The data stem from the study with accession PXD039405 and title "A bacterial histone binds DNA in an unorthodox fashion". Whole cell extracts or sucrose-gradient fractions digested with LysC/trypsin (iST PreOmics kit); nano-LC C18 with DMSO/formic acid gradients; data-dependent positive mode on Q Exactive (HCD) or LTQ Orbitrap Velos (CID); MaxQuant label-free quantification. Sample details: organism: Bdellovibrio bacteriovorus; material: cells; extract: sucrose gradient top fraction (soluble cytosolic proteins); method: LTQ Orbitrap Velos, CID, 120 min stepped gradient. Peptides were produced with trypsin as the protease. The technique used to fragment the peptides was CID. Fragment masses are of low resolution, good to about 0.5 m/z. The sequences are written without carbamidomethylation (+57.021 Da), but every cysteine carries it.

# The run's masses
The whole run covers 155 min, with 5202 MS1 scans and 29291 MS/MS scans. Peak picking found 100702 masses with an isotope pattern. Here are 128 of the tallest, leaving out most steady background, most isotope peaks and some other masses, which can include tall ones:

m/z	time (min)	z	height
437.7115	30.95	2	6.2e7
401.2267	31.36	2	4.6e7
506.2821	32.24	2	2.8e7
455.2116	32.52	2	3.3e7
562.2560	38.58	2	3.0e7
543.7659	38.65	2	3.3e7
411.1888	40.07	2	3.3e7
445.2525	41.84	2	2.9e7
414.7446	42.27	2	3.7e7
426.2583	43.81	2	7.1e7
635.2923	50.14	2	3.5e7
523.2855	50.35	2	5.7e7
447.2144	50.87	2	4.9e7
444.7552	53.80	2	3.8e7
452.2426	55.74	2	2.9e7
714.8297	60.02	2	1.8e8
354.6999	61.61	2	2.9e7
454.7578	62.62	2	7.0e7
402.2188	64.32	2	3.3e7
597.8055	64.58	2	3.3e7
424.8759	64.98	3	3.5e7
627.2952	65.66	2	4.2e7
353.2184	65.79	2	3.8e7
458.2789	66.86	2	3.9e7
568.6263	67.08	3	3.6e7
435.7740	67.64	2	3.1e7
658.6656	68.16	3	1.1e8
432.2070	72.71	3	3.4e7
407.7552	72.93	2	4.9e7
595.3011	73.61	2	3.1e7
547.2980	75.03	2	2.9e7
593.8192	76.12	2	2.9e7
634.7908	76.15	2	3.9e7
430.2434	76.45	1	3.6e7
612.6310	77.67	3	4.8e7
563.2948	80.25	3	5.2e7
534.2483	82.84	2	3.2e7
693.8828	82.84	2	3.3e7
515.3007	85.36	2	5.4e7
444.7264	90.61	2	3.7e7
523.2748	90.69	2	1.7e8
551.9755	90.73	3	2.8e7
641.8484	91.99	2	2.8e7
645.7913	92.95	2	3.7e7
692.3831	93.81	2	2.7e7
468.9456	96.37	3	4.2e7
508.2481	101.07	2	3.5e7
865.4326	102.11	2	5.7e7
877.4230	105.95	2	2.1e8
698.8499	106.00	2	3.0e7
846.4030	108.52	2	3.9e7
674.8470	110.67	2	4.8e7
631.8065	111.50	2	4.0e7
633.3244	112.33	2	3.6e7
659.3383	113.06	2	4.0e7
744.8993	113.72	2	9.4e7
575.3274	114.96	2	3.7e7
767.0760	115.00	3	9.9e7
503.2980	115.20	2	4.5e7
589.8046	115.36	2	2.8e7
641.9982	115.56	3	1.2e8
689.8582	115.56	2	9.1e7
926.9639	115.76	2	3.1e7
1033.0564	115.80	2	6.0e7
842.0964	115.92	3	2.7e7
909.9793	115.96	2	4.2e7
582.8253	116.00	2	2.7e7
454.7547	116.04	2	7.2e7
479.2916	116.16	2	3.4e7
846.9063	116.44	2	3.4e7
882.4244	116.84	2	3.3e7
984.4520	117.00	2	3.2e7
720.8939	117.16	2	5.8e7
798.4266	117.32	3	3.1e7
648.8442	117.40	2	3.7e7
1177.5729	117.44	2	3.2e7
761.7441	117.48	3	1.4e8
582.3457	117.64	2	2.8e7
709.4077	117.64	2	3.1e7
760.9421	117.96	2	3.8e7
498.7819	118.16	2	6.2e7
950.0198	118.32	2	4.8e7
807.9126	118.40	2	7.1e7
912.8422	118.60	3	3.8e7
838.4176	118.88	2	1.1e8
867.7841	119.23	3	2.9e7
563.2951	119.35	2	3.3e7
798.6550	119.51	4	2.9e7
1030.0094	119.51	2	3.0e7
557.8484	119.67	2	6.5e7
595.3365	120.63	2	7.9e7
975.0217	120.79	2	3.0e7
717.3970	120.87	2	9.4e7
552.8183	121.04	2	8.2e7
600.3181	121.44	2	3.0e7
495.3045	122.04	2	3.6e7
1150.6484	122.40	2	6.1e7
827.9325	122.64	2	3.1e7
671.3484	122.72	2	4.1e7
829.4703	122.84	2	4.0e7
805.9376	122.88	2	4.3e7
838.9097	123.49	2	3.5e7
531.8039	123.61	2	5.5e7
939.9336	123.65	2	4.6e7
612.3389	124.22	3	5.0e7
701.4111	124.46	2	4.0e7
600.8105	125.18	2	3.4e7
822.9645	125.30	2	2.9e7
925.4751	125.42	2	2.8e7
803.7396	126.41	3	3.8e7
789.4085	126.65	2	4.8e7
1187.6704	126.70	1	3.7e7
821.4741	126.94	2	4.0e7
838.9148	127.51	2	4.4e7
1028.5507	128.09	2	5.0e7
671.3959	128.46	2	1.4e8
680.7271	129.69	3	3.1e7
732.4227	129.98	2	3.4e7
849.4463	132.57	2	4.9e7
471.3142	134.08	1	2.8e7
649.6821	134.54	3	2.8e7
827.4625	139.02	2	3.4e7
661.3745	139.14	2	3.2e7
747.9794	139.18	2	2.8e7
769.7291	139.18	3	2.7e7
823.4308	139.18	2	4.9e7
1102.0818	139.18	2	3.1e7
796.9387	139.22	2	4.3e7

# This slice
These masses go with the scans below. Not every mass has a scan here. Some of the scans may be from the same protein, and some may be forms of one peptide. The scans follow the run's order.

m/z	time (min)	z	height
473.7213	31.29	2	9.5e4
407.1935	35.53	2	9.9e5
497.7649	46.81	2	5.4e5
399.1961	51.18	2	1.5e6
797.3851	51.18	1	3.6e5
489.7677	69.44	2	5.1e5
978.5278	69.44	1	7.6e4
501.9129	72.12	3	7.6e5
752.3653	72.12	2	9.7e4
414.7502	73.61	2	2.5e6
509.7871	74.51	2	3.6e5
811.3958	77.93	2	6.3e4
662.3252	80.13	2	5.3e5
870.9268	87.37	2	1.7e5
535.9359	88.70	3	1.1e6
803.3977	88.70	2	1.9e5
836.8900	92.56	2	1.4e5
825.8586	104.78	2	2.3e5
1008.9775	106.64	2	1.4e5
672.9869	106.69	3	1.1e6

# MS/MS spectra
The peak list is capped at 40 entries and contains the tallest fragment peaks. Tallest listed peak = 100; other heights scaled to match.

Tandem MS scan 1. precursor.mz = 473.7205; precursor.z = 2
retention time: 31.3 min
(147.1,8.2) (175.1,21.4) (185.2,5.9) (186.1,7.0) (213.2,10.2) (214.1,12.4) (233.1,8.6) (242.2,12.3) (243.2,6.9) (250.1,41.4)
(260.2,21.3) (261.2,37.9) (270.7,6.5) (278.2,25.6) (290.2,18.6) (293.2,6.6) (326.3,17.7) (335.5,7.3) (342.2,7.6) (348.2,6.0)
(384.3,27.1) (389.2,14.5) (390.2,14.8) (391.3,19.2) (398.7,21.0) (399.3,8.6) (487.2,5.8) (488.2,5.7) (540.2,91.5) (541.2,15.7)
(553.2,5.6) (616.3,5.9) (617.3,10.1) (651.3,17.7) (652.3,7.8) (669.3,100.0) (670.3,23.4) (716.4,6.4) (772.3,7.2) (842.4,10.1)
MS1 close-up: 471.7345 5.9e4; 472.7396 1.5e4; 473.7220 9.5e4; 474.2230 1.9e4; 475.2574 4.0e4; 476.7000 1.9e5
Sequence: NYEIHDR (good)
From: histidine kinase (Bd1828, Q6MM20)
Fragment matches: y1 at 175.1, y2 at 290.2, y4 at 540.2, y4 2+ at 270.7, y5 at 669.3, b2 at 278.2, b6 at 772.3, y5-H2O at 651.3, y5-H2O 2+ at 326.3, b2-H2O at 260.2, b2-NH3 at 261.2, b3-H2O at 389.2, b3-NH3 at 390.2, a2 at 250.1, y4 iso1 at 541.2, y5 iso1 at 670.3

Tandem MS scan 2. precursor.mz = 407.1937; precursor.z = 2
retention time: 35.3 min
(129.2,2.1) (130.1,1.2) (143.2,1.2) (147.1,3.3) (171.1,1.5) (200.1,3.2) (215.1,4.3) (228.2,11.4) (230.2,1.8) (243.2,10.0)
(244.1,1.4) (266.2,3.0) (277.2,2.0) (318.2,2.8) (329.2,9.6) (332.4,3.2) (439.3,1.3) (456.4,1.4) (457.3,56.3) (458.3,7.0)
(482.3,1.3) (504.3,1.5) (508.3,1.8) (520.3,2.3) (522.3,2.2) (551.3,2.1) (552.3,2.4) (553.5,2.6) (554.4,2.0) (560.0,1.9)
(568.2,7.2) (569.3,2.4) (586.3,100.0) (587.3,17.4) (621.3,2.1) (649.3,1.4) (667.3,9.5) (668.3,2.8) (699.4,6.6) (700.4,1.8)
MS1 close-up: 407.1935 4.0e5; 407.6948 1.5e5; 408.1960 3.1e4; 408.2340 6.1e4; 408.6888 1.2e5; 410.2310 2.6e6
Sequence: GGIEYM[Oxidation]K (firm)
From: Dys protein (dys, Q6MKN9)
Fragment matches: y1 at 147.1, y3 at 457.3, y4 at 586.3, y5 at 699.4, b3 at 228.2, b5 at 520.3, b6 at 667.3, y1-H2O at 129.2, y2-NH3 at 277.2, y4-H2O at 568.2, a3 at 200.1, a4 at 329.2, y3 iso1 at 458.3, y4 iso1 at 587.3, b6 iso1 at 668.3, y5 iso1 at 700.4

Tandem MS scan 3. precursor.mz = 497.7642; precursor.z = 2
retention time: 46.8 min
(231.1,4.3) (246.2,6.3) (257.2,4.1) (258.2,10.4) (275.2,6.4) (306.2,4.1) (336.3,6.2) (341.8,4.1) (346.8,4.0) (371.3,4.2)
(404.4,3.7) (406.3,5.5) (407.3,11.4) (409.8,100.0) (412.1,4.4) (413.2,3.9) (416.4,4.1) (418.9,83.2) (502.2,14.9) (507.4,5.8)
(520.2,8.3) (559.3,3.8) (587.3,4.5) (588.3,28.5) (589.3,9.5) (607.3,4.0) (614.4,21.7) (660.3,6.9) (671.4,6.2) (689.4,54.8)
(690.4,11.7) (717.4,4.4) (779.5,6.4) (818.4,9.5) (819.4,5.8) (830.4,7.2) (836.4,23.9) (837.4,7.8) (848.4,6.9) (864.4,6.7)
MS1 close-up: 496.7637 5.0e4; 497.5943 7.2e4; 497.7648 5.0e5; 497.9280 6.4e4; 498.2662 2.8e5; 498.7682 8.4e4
Sequence: SAM[Oxidation]TISLQK (firm)
From: thymidine phosphorylase (pdp, Q6MGR7)
Fragment matches: y2 at 275.2, y5 at 588.3, y6 at 689.4, y7 at 836.4, y7 2+ at 418.9, b3 at 306.2, b4 at 407.3, b5 at 520.2, b6 at 607.3, b8 at 848.4, y2-H2O at 257.2, y2-NH3 at 258.2, y3-NH3 at 371.3, y6-H2O at 671.4, y7-H2O at 818.4, y7-H2O 2+ at 409.8, b5-H2O at 502.2, b8-H2O at 830.4, y5 iso1 at 589.3, y6 iso1 at 690.4, y7 iso1 at 837.4

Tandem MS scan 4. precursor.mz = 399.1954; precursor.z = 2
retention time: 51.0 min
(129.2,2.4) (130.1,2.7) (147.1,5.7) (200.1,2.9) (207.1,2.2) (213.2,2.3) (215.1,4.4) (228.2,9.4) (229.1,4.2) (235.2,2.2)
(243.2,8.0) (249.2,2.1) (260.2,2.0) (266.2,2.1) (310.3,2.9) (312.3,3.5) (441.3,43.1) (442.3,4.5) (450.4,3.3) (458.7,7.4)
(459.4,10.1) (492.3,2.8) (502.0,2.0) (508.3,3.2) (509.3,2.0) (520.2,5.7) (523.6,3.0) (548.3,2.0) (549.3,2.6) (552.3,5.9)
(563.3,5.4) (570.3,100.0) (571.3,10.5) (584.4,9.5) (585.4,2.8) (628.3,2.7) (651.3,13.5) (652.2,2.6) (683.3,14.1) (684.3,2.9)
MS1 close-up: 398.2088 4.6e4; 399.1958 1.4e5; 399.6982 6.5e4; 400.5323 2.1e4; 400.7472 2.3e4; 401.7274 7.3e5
Relative to scan 2, the neutral mass is about 16.00 Da lighter. Shared peaks include scan 2's b3, b5 and y1. Moved by the same mass: that scan's b6 to 651.3, y3 to 441.3, y4 to 570.3, y5 to 683.3.
Sequence: GGIEYMK (firm)
From: Dys protein (dys, Q6MKN9)
Fragment matches: y1 at 147.1, y3 at 441.3, y4 at 570.3, y5 at 683.3, b3 at 228.2, b5 at 520.2, b6 at 651.3, y1-NH3 at 130.1, y2-H2O at 260.2, y4-H2O at 552.3, a3 at 200.1, y3 iso1 at 442.3, y4 iso1 at 571.3, b6 iso1 at 652.2, y5 iso1 at 684.3

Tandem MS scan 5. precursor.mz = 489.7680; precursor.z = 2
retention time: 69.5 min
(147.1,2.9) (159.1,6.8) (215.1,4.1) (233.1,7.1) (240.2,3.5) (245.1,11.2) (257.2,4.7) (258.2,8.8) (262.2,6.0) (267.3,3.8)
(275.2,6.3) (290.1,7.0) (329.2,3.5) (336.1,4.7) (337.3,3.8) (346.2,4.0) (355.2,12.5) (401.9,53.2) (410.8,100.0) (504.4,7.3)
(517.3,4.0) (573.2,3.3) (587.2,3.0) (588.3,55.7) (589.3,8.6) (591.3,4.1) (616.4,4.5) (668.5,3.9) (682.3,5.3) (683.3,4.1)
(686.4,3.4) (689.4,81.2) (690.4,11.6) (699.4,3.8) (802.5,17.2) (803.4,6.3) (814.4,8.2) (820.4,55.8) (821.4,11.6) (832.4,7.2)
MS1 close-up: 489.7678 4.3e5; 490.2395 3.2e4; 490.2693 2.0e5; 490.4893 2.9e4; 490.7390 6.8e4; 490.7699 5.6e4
Relative to scan 3, the neutral mass is about 15.99 Da lighter. Shared peaks include scan 3's y2, y5 and y6. Shifted by that mass: scan 3's b3 to 290.1, b5 to 504.4, b6 to 591.3, b8 to 832.4, y7 to 820.4.
Sequence: SAMTISLQK (firm)
From: thymidine phosphorylase (pdp, Q6MGR7)
Fragment matches: y1 at 147.1, y2 at 275.2, y5 at 588.3, y6 at 689.4, y7 at 820.4, y7 2+ at 410.8, b2 at 159.1, b3 at 290.1, b5 at 504.4, b6 at 591.3, b8 at 832.4, y2-H2O at 257.2, y2-NH3 at 258.2, y7-H2O at 802.5, y7-H2O 2+ at 401.9, b6-H2O at 573.2, b7-H2O at 686.4, b8-H2O at 814.4, a3 at 262.2, y5 iso1 at 589.3, y6 iso1 at 690.4, y7 iso1 at 821.4

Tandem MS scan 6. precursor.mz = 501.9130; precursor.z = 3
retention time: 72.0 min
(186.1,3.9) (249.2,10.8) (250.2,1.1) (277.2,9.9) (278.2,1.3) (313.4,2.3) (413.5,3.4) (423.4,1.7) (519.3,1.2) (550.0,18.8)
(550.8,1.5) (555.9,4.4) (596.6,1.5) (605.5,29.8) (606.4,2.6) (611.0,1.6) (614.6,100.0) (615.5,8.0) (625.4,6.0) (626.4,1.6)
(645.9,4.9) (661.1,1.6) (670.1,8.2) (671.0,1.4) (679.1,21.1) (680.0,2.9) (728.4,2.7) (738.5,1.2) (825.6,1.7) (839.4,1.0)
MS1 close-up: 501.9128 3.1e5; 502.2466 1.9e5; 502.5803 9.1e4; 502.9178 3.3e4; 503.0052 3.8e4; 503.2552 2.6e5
Sequence: FEELCSIHGGNLK (firm)
From: thymidine phosphorylase (pdp, Q6MGR7)
Fragment matches: y6 at 625.4, y6 2+ at 313.4, y7 at 738.5, y8 at 825.6, y10 2+ at 550.0, y11 2+ at 614.6, y12 2+ at 679.1, b2 at 277.2, y11-H2O 2+ at 605.5, y12-H2O 2+ at 670.1, a2 at 249.2, y6 iso1 at 626.4

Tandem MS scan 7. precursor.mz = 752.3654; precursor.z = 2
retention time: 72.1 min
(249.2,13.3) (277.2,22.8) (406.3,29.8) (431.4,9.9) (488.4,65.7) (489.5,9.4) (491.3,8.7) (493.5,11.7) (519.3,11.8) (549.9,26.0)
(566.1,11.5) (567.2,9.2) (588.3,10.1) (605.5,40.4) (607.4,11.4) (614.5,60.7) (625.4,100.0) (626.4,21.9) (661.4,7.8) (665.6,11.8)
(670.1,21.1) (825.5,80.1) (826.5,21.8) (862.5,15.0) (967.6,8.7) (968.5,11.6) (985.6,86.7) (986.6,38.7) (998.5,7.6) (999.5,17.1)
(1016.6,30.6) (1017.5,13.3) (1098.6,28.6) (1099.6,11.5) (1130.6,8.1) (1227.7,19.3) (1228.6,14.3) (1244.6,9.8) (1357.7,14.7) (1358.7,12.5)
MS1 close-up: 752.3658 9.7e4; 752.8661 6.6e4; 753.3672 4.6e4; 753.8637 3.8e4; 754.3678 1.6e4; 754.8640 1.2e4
The same neutral mass as scan 6, in a different charge state and at about the same time. Shared peaks include that scan's b2, y6, y8, y10 2+ and y11 2+.
Sequence: FEELCSIHGGNLK (firm)
From: thymidine phosphorylase (pdp, Q6MGR7)
Fragment matches: y4 at 431.4, y5 at 488.4, y6 at 625.4, y8 at 825.5, y9 at 985.6, y9 2+ at 493.5, y10 at 1098.6, y10 2+ at 549.9, y11 at 1227.7, y11 2+ at 614.5, b2 at 277.2, b3 at 406.3, b4 at 519.3, b8 at 1016.6, b10 at 1130.6, b11 at 1244.6, b12 at 1357.7, y6-H2O at 607.4, y9-H2O at 967.6, y9-NH3 at 968.5, y11-H2O 2+ at 605.5, y12-H2O 2+ at 670.1, b5-H2O at 661.4, b8-H2O at 998.5, a2 at 249.2, a4 at 491.3, y5 iso1 at 489.5, y6 iso1 at 626.4, y8 iso1 at 826.5, y9 iso1 at 986.6, b8 iso1 at 1017.5, y10 iso1 at 1099.6, y11 iso1 at 1228.6, b12 iso1 at 1358.7

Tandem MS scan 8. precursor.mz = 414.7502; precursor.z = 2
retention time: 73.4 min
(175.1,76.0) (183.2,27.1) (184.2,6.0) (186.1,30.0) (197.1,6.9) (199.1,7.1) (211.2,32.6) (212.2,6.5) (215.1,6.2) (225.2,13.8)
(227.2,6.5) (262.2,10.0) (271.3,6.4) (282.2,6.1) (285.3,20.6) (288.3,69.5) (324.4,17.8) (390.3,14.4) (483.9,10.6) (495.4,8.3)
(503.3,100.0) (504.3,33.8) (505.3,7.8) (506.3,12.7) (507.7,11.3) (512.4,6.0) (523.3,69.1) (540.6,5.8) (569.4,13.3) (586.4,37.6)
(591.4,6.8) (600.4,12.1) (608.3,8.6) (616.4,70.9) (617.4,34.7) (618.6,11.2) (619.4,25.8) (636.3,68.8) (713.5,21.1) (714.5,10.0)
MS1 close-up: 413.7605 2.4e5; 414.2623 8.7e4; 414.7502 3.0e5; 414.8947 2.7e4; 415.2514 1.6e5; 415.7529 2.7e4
Sequence: IPIDSKR (speculative); ELGQLIR (speculative)
From: precorrin-2 dehydrogenase (cysG, A0AAQ1NYL2, Leptospira interrogans), if the peptide is right
Fragment matches (top candidate): y1 at 175.1, y3 at 390.3, b2 at 211.2, b3 at 324.4, y2-H2O at 285.3, y5-H2O at 600.4, a2 at 183.2

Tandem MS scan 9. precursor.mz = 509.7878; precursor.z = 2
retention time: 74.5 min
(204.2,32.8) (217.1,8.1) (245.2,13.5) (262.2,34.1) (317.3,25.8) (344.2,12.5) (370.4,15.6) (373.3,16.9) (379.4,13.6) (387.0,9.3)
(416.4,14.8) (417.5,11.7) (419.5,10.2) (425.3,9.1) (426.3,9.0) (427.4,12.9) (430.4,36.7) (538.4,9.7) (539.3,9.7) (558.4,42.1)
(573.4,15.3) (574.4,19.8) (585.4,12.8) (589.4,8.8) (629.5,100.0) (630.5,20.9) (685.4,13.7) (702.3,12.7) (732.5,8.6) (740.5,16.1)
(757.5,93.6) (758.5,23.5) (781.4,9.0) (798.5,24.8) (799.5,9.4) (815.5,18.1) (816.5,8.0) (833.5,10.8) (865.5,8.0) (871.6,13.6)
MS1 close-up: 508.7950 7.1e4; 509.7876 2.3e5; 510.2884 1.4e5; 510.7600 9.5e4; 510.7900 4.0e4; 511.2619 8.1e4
Sequence: FNQAQLLGK (firm)
From: Uncharacterized protein (Bd2792, Q6MJI5)
Fragment matches: y2 at 204.2, y3 at 317.3, y4 at 430.4, y5 at 558.4, y6 at 629.5, y7 at 757.5, y7 2+ at 379.4, y8 at 871.6, b2 at 262.2, b5 at 589.4, b6 at 702.3, b7 at 815.5, y7-NH3 at 740.5, b2-NH3 at 245.2, b3-NH3 at 373.3, b6-NH3 at 685.4, b7-NH3 at 798.5, y6 iso1 at 630.5, y7 iso1 at 758.5, b7-NH3 iso1 at 799.5, b7 iso1 at 816.5

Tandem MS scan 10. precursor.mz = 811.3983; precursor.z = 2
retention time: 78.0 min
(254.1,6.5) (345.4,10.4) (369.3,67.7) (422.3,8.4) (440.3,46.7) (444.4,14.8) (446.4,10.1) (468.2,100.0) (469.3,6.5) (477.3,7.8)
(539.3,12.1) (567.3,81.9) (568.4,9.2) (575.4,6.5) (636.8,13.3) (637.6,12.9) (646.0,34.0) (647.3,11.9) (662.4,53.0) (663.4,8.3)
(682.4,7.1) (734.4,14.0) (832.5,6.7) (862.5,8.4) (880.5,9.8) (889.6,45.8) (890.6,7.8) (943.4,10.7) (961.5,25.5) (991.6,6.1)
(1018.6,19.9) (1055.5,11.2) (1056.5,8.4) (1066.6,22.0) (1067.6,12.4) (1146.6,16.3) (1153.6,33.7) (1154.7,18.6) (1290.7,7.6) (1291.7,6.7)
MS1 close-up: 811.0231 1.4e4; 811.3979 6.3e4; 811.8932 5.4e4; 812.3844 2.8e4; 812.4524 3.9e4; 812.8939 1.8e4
Sequence: AM[Oxidation]LHSGEVVDFSSVK (good)
From: thymidine phosphorylase (pdp, Q6MGR7)
Fragment matches: y5 at 567.3, y6 at 682.4, y8 at 880.5, y10 at 1066.6, y11 at 1153.6, y12 at 1290.7, y12 2+ at 646.0, b4 at 469.3, b10 at 1055.5, y8-H2O at 862.5, y9-H2O at 991.6, y5 iso1 at 568.4, b10 iso1 at 1056.5, y10 iso1 at 1067.6, y11 iso1 at 1154.7, y12 iso1 at 1291.7

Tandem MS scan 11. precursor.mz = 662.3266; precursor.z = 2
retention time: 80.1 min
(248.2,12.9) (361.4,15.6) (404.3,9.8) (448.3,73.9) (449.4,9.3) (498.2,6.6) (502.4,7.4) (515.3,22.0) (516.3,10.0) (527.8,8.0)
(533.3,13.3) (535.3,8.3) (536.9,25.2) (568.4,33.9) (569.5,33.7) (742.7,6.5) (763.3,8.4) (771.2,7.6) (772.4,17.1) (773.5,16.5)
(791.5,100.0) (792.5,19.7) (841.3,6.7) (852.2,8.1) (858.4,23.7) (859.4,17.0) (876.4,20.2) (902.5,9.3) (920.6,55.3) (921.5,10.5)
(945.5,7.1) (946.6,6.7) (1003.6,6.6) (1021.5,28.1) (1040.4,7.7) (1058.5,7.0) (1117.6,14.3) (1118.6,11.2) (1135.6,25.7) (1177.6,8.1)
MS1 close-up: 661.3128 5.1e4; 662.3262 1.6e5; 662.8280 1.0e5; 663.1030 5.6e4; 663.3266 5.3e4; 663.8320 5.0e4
Sequence: GMNTEETLSLTK (firm)
From: thymidine phosphorylase (pdp, Q6MGR7)
Fragment matches: y2 at 248.2, y3 at 361.4, y4 at 448.3, y7 at 791.5, y8 at 920.6, y9 at 1021.5, y10 at 1135.6, y10 2+ at 568.4, b4 at 404.3, b5 at 533.3, b7 at 763.3, b8 at 876.4, b11 at 1177.6, y8-H2O at 902.5, y9-H2O at 1003.6, y9-H2O 2+ at 502.4, y10-H2O at 1117.6, b5-H2O at 515.3, b8-H2O at 858.4, b9-H2O at 945.5, b10-H2O at 1058.5, y4 iso1 at 449.4, y7 iso1 at 792.5, y8 iso1 at 921.5

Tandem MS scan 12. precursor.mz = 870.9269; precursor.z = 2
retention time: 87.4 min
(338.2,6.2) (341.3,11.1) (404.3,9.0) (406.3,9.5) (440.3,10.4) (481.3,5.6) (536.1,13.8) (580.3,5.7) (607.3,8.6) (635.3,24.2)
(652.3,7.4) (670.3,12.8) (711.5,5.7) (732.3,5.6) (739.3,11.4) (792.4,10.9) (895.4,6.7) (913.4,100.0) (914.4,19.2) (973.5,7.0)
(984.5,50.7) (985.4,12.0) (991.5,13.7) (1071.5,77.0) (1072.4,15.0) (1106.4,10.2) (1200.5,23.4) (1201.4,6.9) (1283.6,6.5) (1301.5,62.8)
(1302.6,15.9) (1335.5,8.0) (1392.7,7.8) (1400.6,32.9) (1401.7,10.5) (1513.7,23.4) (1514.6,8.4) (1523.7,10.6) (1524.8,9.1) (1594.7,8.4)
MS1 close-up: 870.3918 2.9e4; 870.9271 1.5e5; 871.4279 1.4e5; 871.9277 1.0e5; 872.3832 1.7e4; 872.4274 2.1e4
Sequence: VQIVTESAYDTQGMAK (firm)
From: DUF2007 domain-containing protein (Bd2782, Q6MJJ5)
Fragment matches: y4 at 406.3, y6 at 635.3, y8 at 913.4, y9 at 984.5, y10 at 1071.5, y10 2+ at 536.1, y11 at 1200.5, y12 at 1301.5, y13 at 1400.6, y14 at 1513.7, b3 at 341.3, b4 at 440.3, b6 at 670.3, b9 at 991.5, b10 at 1106.4, b12 at 1335.5, b13 at 1392.7, b14 at 1523.7, b15 at 1594.7, y7-H2O at 732.3, y8-H2O at 895.4, y12-H2O at 1283.6, b6-H2O at 652.3, b7-H2O at 739.3, b9-H2O at 973.5, y8 iso1 at 914.4, y9 iso1 at 985.4, y10 iso1 at 1072.4, y11 iso1 at 1201.4, y12 iso1 at 1302.6, y13 iso1 at 1401.7, y14 iso1 at 1514.6, b14 iso1 at 1524.8

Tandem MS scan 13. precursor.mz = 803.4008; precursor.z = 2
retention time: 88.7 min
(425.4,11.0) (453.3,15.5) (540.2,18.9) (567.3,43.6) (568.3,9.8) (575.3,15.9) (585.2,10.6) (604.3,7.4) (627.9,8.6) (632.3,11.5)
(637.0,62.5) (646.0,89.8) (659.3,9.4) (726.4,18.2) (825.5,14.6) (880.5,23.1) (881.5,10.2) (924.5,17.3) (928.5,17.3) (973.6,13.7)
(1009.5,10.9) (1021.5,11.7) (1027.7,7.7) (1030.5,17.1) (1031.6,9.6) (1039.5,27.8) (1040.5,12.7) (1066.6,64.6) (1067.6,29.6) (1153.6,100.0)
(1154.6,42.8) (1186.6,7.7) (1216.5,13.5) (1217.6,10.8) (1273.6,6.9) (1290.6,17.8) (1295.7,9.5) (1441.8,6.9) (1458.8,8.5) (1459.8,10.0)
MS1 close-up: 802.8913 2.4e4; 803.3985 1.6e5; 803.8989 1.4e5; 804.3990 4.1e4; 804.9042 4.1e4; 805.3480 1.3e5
Compared with scan 10, the neutral mass is about 15.99 Da lighter. The peaks in common include scan 10's y5, y8, y10, y11, y12 and y12 2+. Moved by the same mass: scan 10's b4 to 453.3, b10 to 1039.5.
Sequence: AMLHSGEVVDFSSVK (firm)
From: thymidine phosphorylase (pdp, Q6MGR7)
Fragment matches: y5 at 567.3, y8 at 880.5, y9 at 1009.5, y10 at 1066.6, y11 at 1153.6, y12 at 1290.6, y12 2+ at 646.0, b4 at 453.3, b5 at 540.2, b7 at 726.4, b8 at 825.5, b9 at 924.5, b10 at 1039.5, b11 at 1186.6, b14 at 1459.8, y12-H2O 2+ at 637.0, b10-H2O at 1021.5, b14-H2O at 1441.8, y5 iso1 at 568.3, y8 iso1 at 881.5, b10 iso1 at 1040.5, y10 iso1 at 1067.6, y11 iso1 at 1154.6

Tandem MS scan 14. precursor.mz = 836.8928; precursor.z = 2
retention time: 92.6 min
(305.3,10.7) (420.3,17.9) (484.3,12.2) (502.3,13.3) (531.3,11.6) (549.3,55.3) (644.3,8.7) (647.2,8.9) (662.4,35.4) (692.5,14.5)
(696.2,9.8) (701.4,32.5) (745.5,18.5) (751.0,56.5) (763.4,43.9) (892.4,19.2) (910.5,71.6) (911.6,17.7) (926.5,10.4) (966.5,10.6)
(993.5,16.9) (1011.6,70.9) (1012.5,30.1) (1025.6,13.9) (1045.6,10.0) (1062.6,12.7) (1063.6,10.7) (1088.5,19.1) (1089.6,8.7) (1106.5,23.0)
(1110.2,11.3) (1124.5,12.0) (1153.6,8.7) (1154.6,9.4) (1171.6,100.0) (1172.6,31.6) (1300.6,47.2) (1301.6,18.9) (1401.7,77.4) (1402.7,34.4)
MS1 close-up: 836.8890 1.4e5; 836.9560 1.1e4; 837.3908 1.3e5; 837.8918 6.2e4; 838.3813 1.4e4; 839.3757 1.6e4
Sequence: TAVTECTFTIEDTGK (firm)
From: Activator of Hsp90 ATPase homologue 1/2-like C-terminal domain-containing protein (Bd1784, Q6MM60)
Fragment matches: y3 at 305.3, y4 at 420.3, y5 at 549.3, y7 at 763.4, y8 at 910.5, y9 at 1011.6, y10 at 1171.6, y11 at 1300.6, y12 at 1401.7, y12 2+ at 701.4, y13 2+ at 751.0, b5 at 502.3, b10 at 1124.5, y5-H2O at 531.3, y7-H2O at 745.5, y10-H2O at 1153.6, y10-NH3 at 1154.6, y12-H2O 2+ at 692.5, b5-H2O at 484.3, b6-H2O at 644.3, b8-H2O at 892.4, b10-H2O at 1106.5, y6 or b6 at 662.4, b9-H2O or y9-H2O at 993.5, y8 iso1 at 911.6, y9 iso1 at 1012.5, y10 iso1 at 1172.6, y11 iso1 at 1301.6, y12 iso1 at 1402.7

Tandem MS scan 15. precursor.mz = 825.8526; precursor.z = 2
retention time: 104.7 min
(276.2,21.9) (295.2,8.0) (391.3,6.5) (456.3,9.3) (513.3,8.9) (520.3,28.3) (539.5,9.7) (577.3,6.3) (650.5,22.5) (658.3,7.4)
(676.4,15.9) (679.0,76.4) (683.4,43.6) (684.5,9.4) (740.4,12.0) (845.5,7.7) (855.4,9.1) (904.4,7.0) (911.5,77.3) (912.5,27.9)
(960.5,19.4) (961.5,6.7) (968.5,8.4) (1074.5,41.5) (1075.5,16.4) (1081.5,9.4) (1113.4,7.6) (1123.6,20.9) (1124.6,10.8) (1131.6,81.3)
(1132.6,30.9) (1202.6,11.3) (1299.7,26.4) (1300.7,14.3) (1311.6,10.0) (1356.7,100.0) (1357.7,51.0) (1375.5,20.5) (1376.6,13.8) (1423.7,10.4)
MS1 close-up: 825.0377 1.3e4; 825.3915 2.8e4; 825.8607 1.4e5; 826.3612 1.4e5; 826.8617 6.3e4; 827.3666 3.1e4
Sequence: FM[Oxidation]GPAGYDLYEDTR (good)
From: thymidine phosphorylase (pdp, Q6MGR7)
Fragment matches: y2 at 276.2, y3 at 391.3, y5 at 683.4, y7 at 911.5, y7 2+ at 456.3, y8 at 1074.5, y9 at 1131.6, y10 at 1202.6, y11 at 1299.7, y11 2+ at 650.5, y12 at 1356.7, y12 2+ at 679.0, b2 at 295.2, b6 at 577.3, b7 at 740.4, b8 at 855.4, b9 at 968.5, b12 at 1375.5, y4 or b5 at 520.3, y5 iso1 at 684.5, y7 iso1 at 912.5, y8 iso1 at 1075.5, y9 iso1 at 1132.6, y11 iso1 at 1300.7, y12 iso1 at 1357.7, b12 iso1 at 1376.6

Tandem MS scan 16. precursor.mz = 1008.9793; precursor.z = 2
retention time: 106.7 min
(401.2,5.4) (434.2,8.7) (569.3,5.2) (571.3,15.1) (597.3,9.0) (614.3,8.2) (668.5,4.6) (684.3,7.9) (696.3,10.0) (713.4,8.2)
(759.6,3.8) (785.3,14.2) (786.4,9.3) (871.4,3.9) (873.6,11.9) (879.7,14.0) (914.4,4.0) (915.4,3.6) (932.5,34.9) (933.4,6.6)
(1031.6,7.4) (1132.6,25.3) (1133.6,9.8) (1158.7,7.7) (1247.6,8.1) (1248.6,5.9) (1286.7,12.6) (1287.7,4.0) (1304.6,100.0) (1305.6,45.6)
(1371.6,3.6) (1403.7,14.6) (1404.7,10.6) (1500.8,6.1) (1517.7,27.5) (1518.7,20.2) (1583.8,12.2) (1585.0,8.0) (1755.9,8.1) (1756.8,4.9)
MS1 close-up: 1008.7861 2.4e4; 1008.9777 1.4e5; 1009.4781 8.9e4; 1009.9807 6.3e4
Sequence: VGDEVNVGDTVFTLHGDDK (firm)
From: thymidine phosphorylase (pdp, Q6MGR7)
Fragment matches: y4 at 434.2, y5 at 571.3, y6 at 684.3, y7 at 785.3, y8 at 932.5, y9 at 1031.6, y10 at 1132.6, y11 at 1247.6, y12 at 1304.6, y13 at 1403.7, y14 at 1517.7, y14 2+ at 759.6, y16 2+ at 873.6, b4 at 401.2, b6 at 614.3, b7 at 713.4, b15 at 1583.8, b17 at 1755.9, y8-H2O at 914.4, y12-H2O at 1286.7, y14-NH3 at 1500.8, b6-NH3 at 597.3, b7-NH3 at 696.3, y7 iso1 at 786.4, y8 iso1 at 933.4, y10 iso1 at 1133.6, y11 iso1 at 1248.6, y12 iso1 at 1305.6, y13 iso1 at 1404.7, y14 iso1 at 1518.7, b15 iso1 at 1585.0, b17 iso1 at 1756.8

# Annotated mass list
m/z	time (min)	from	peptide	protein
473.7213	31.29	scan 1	NYEIHDR	histidine kinase (Q6MM20)
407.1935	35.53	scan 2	GGIEYM[Oxidation]K	dys
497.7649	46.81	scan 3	SAM[Oxidation]TISLQK	pdp
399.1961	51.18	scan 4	GGIEYMK	dys
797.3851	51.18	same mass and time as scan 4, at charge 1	GGIEYMK	dys
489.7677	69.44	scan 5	SAMTISLQK	pdp
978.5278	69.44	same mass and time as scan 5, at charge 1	SAMTISLQK	pdp
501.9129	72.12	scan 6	FEELCSIHGGNLK	pdp
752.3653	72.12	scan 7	FEELCSIHGGNLK	pdp
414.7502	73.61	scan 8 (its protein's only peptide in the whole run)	IPIDSKR (only a guess)	cysG, if the peptide is right (rests on one peptide)
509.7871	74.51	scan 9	FNQAQLLGK	Uncharacterized protein (Q6MJI5)
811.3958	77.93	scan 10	AM[Oxidation]LHSGEVVDFSSVK	pdp
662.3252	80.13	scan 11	GMNTEETLSLTK	pdp
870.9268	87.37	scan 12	VQIVTESAYDTQGMAK	DUF2007 domain-containing protein (Q6MJJ5)
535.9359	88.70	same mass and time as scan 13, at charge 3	AMLHSGEVVDFSSVK	pdp
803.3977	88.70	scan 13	AMLHSGEVVDFSSVK	pdp
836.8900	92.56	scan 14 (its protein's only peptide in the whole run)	TAVTECTFTIEDTGK	Activator of Hsp90 ATPase homologue 1/2-like C-terminal domain-containing protein (Q6MM60) (rests on one peptide)
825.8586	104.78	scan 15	FM[Oxidation]GPAGYDLYEDTR	pdp
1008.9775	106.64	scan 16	VGDEVNVGDTVFTLHGDDK	pdp
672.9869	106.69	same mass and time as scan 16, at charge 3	VGDEVNVGDTVFTLHGDDK	pdp

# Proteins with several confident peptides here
- Scans 3, 5, 6, 7, 10, 11, 13, 15 and 16: 6 peptides of thymidine phosphorylase (pdp, Q6MGR7). These scans cover residues 51-77, 267-280, 320-332, 389-407 and 419-427 of its 439 residues.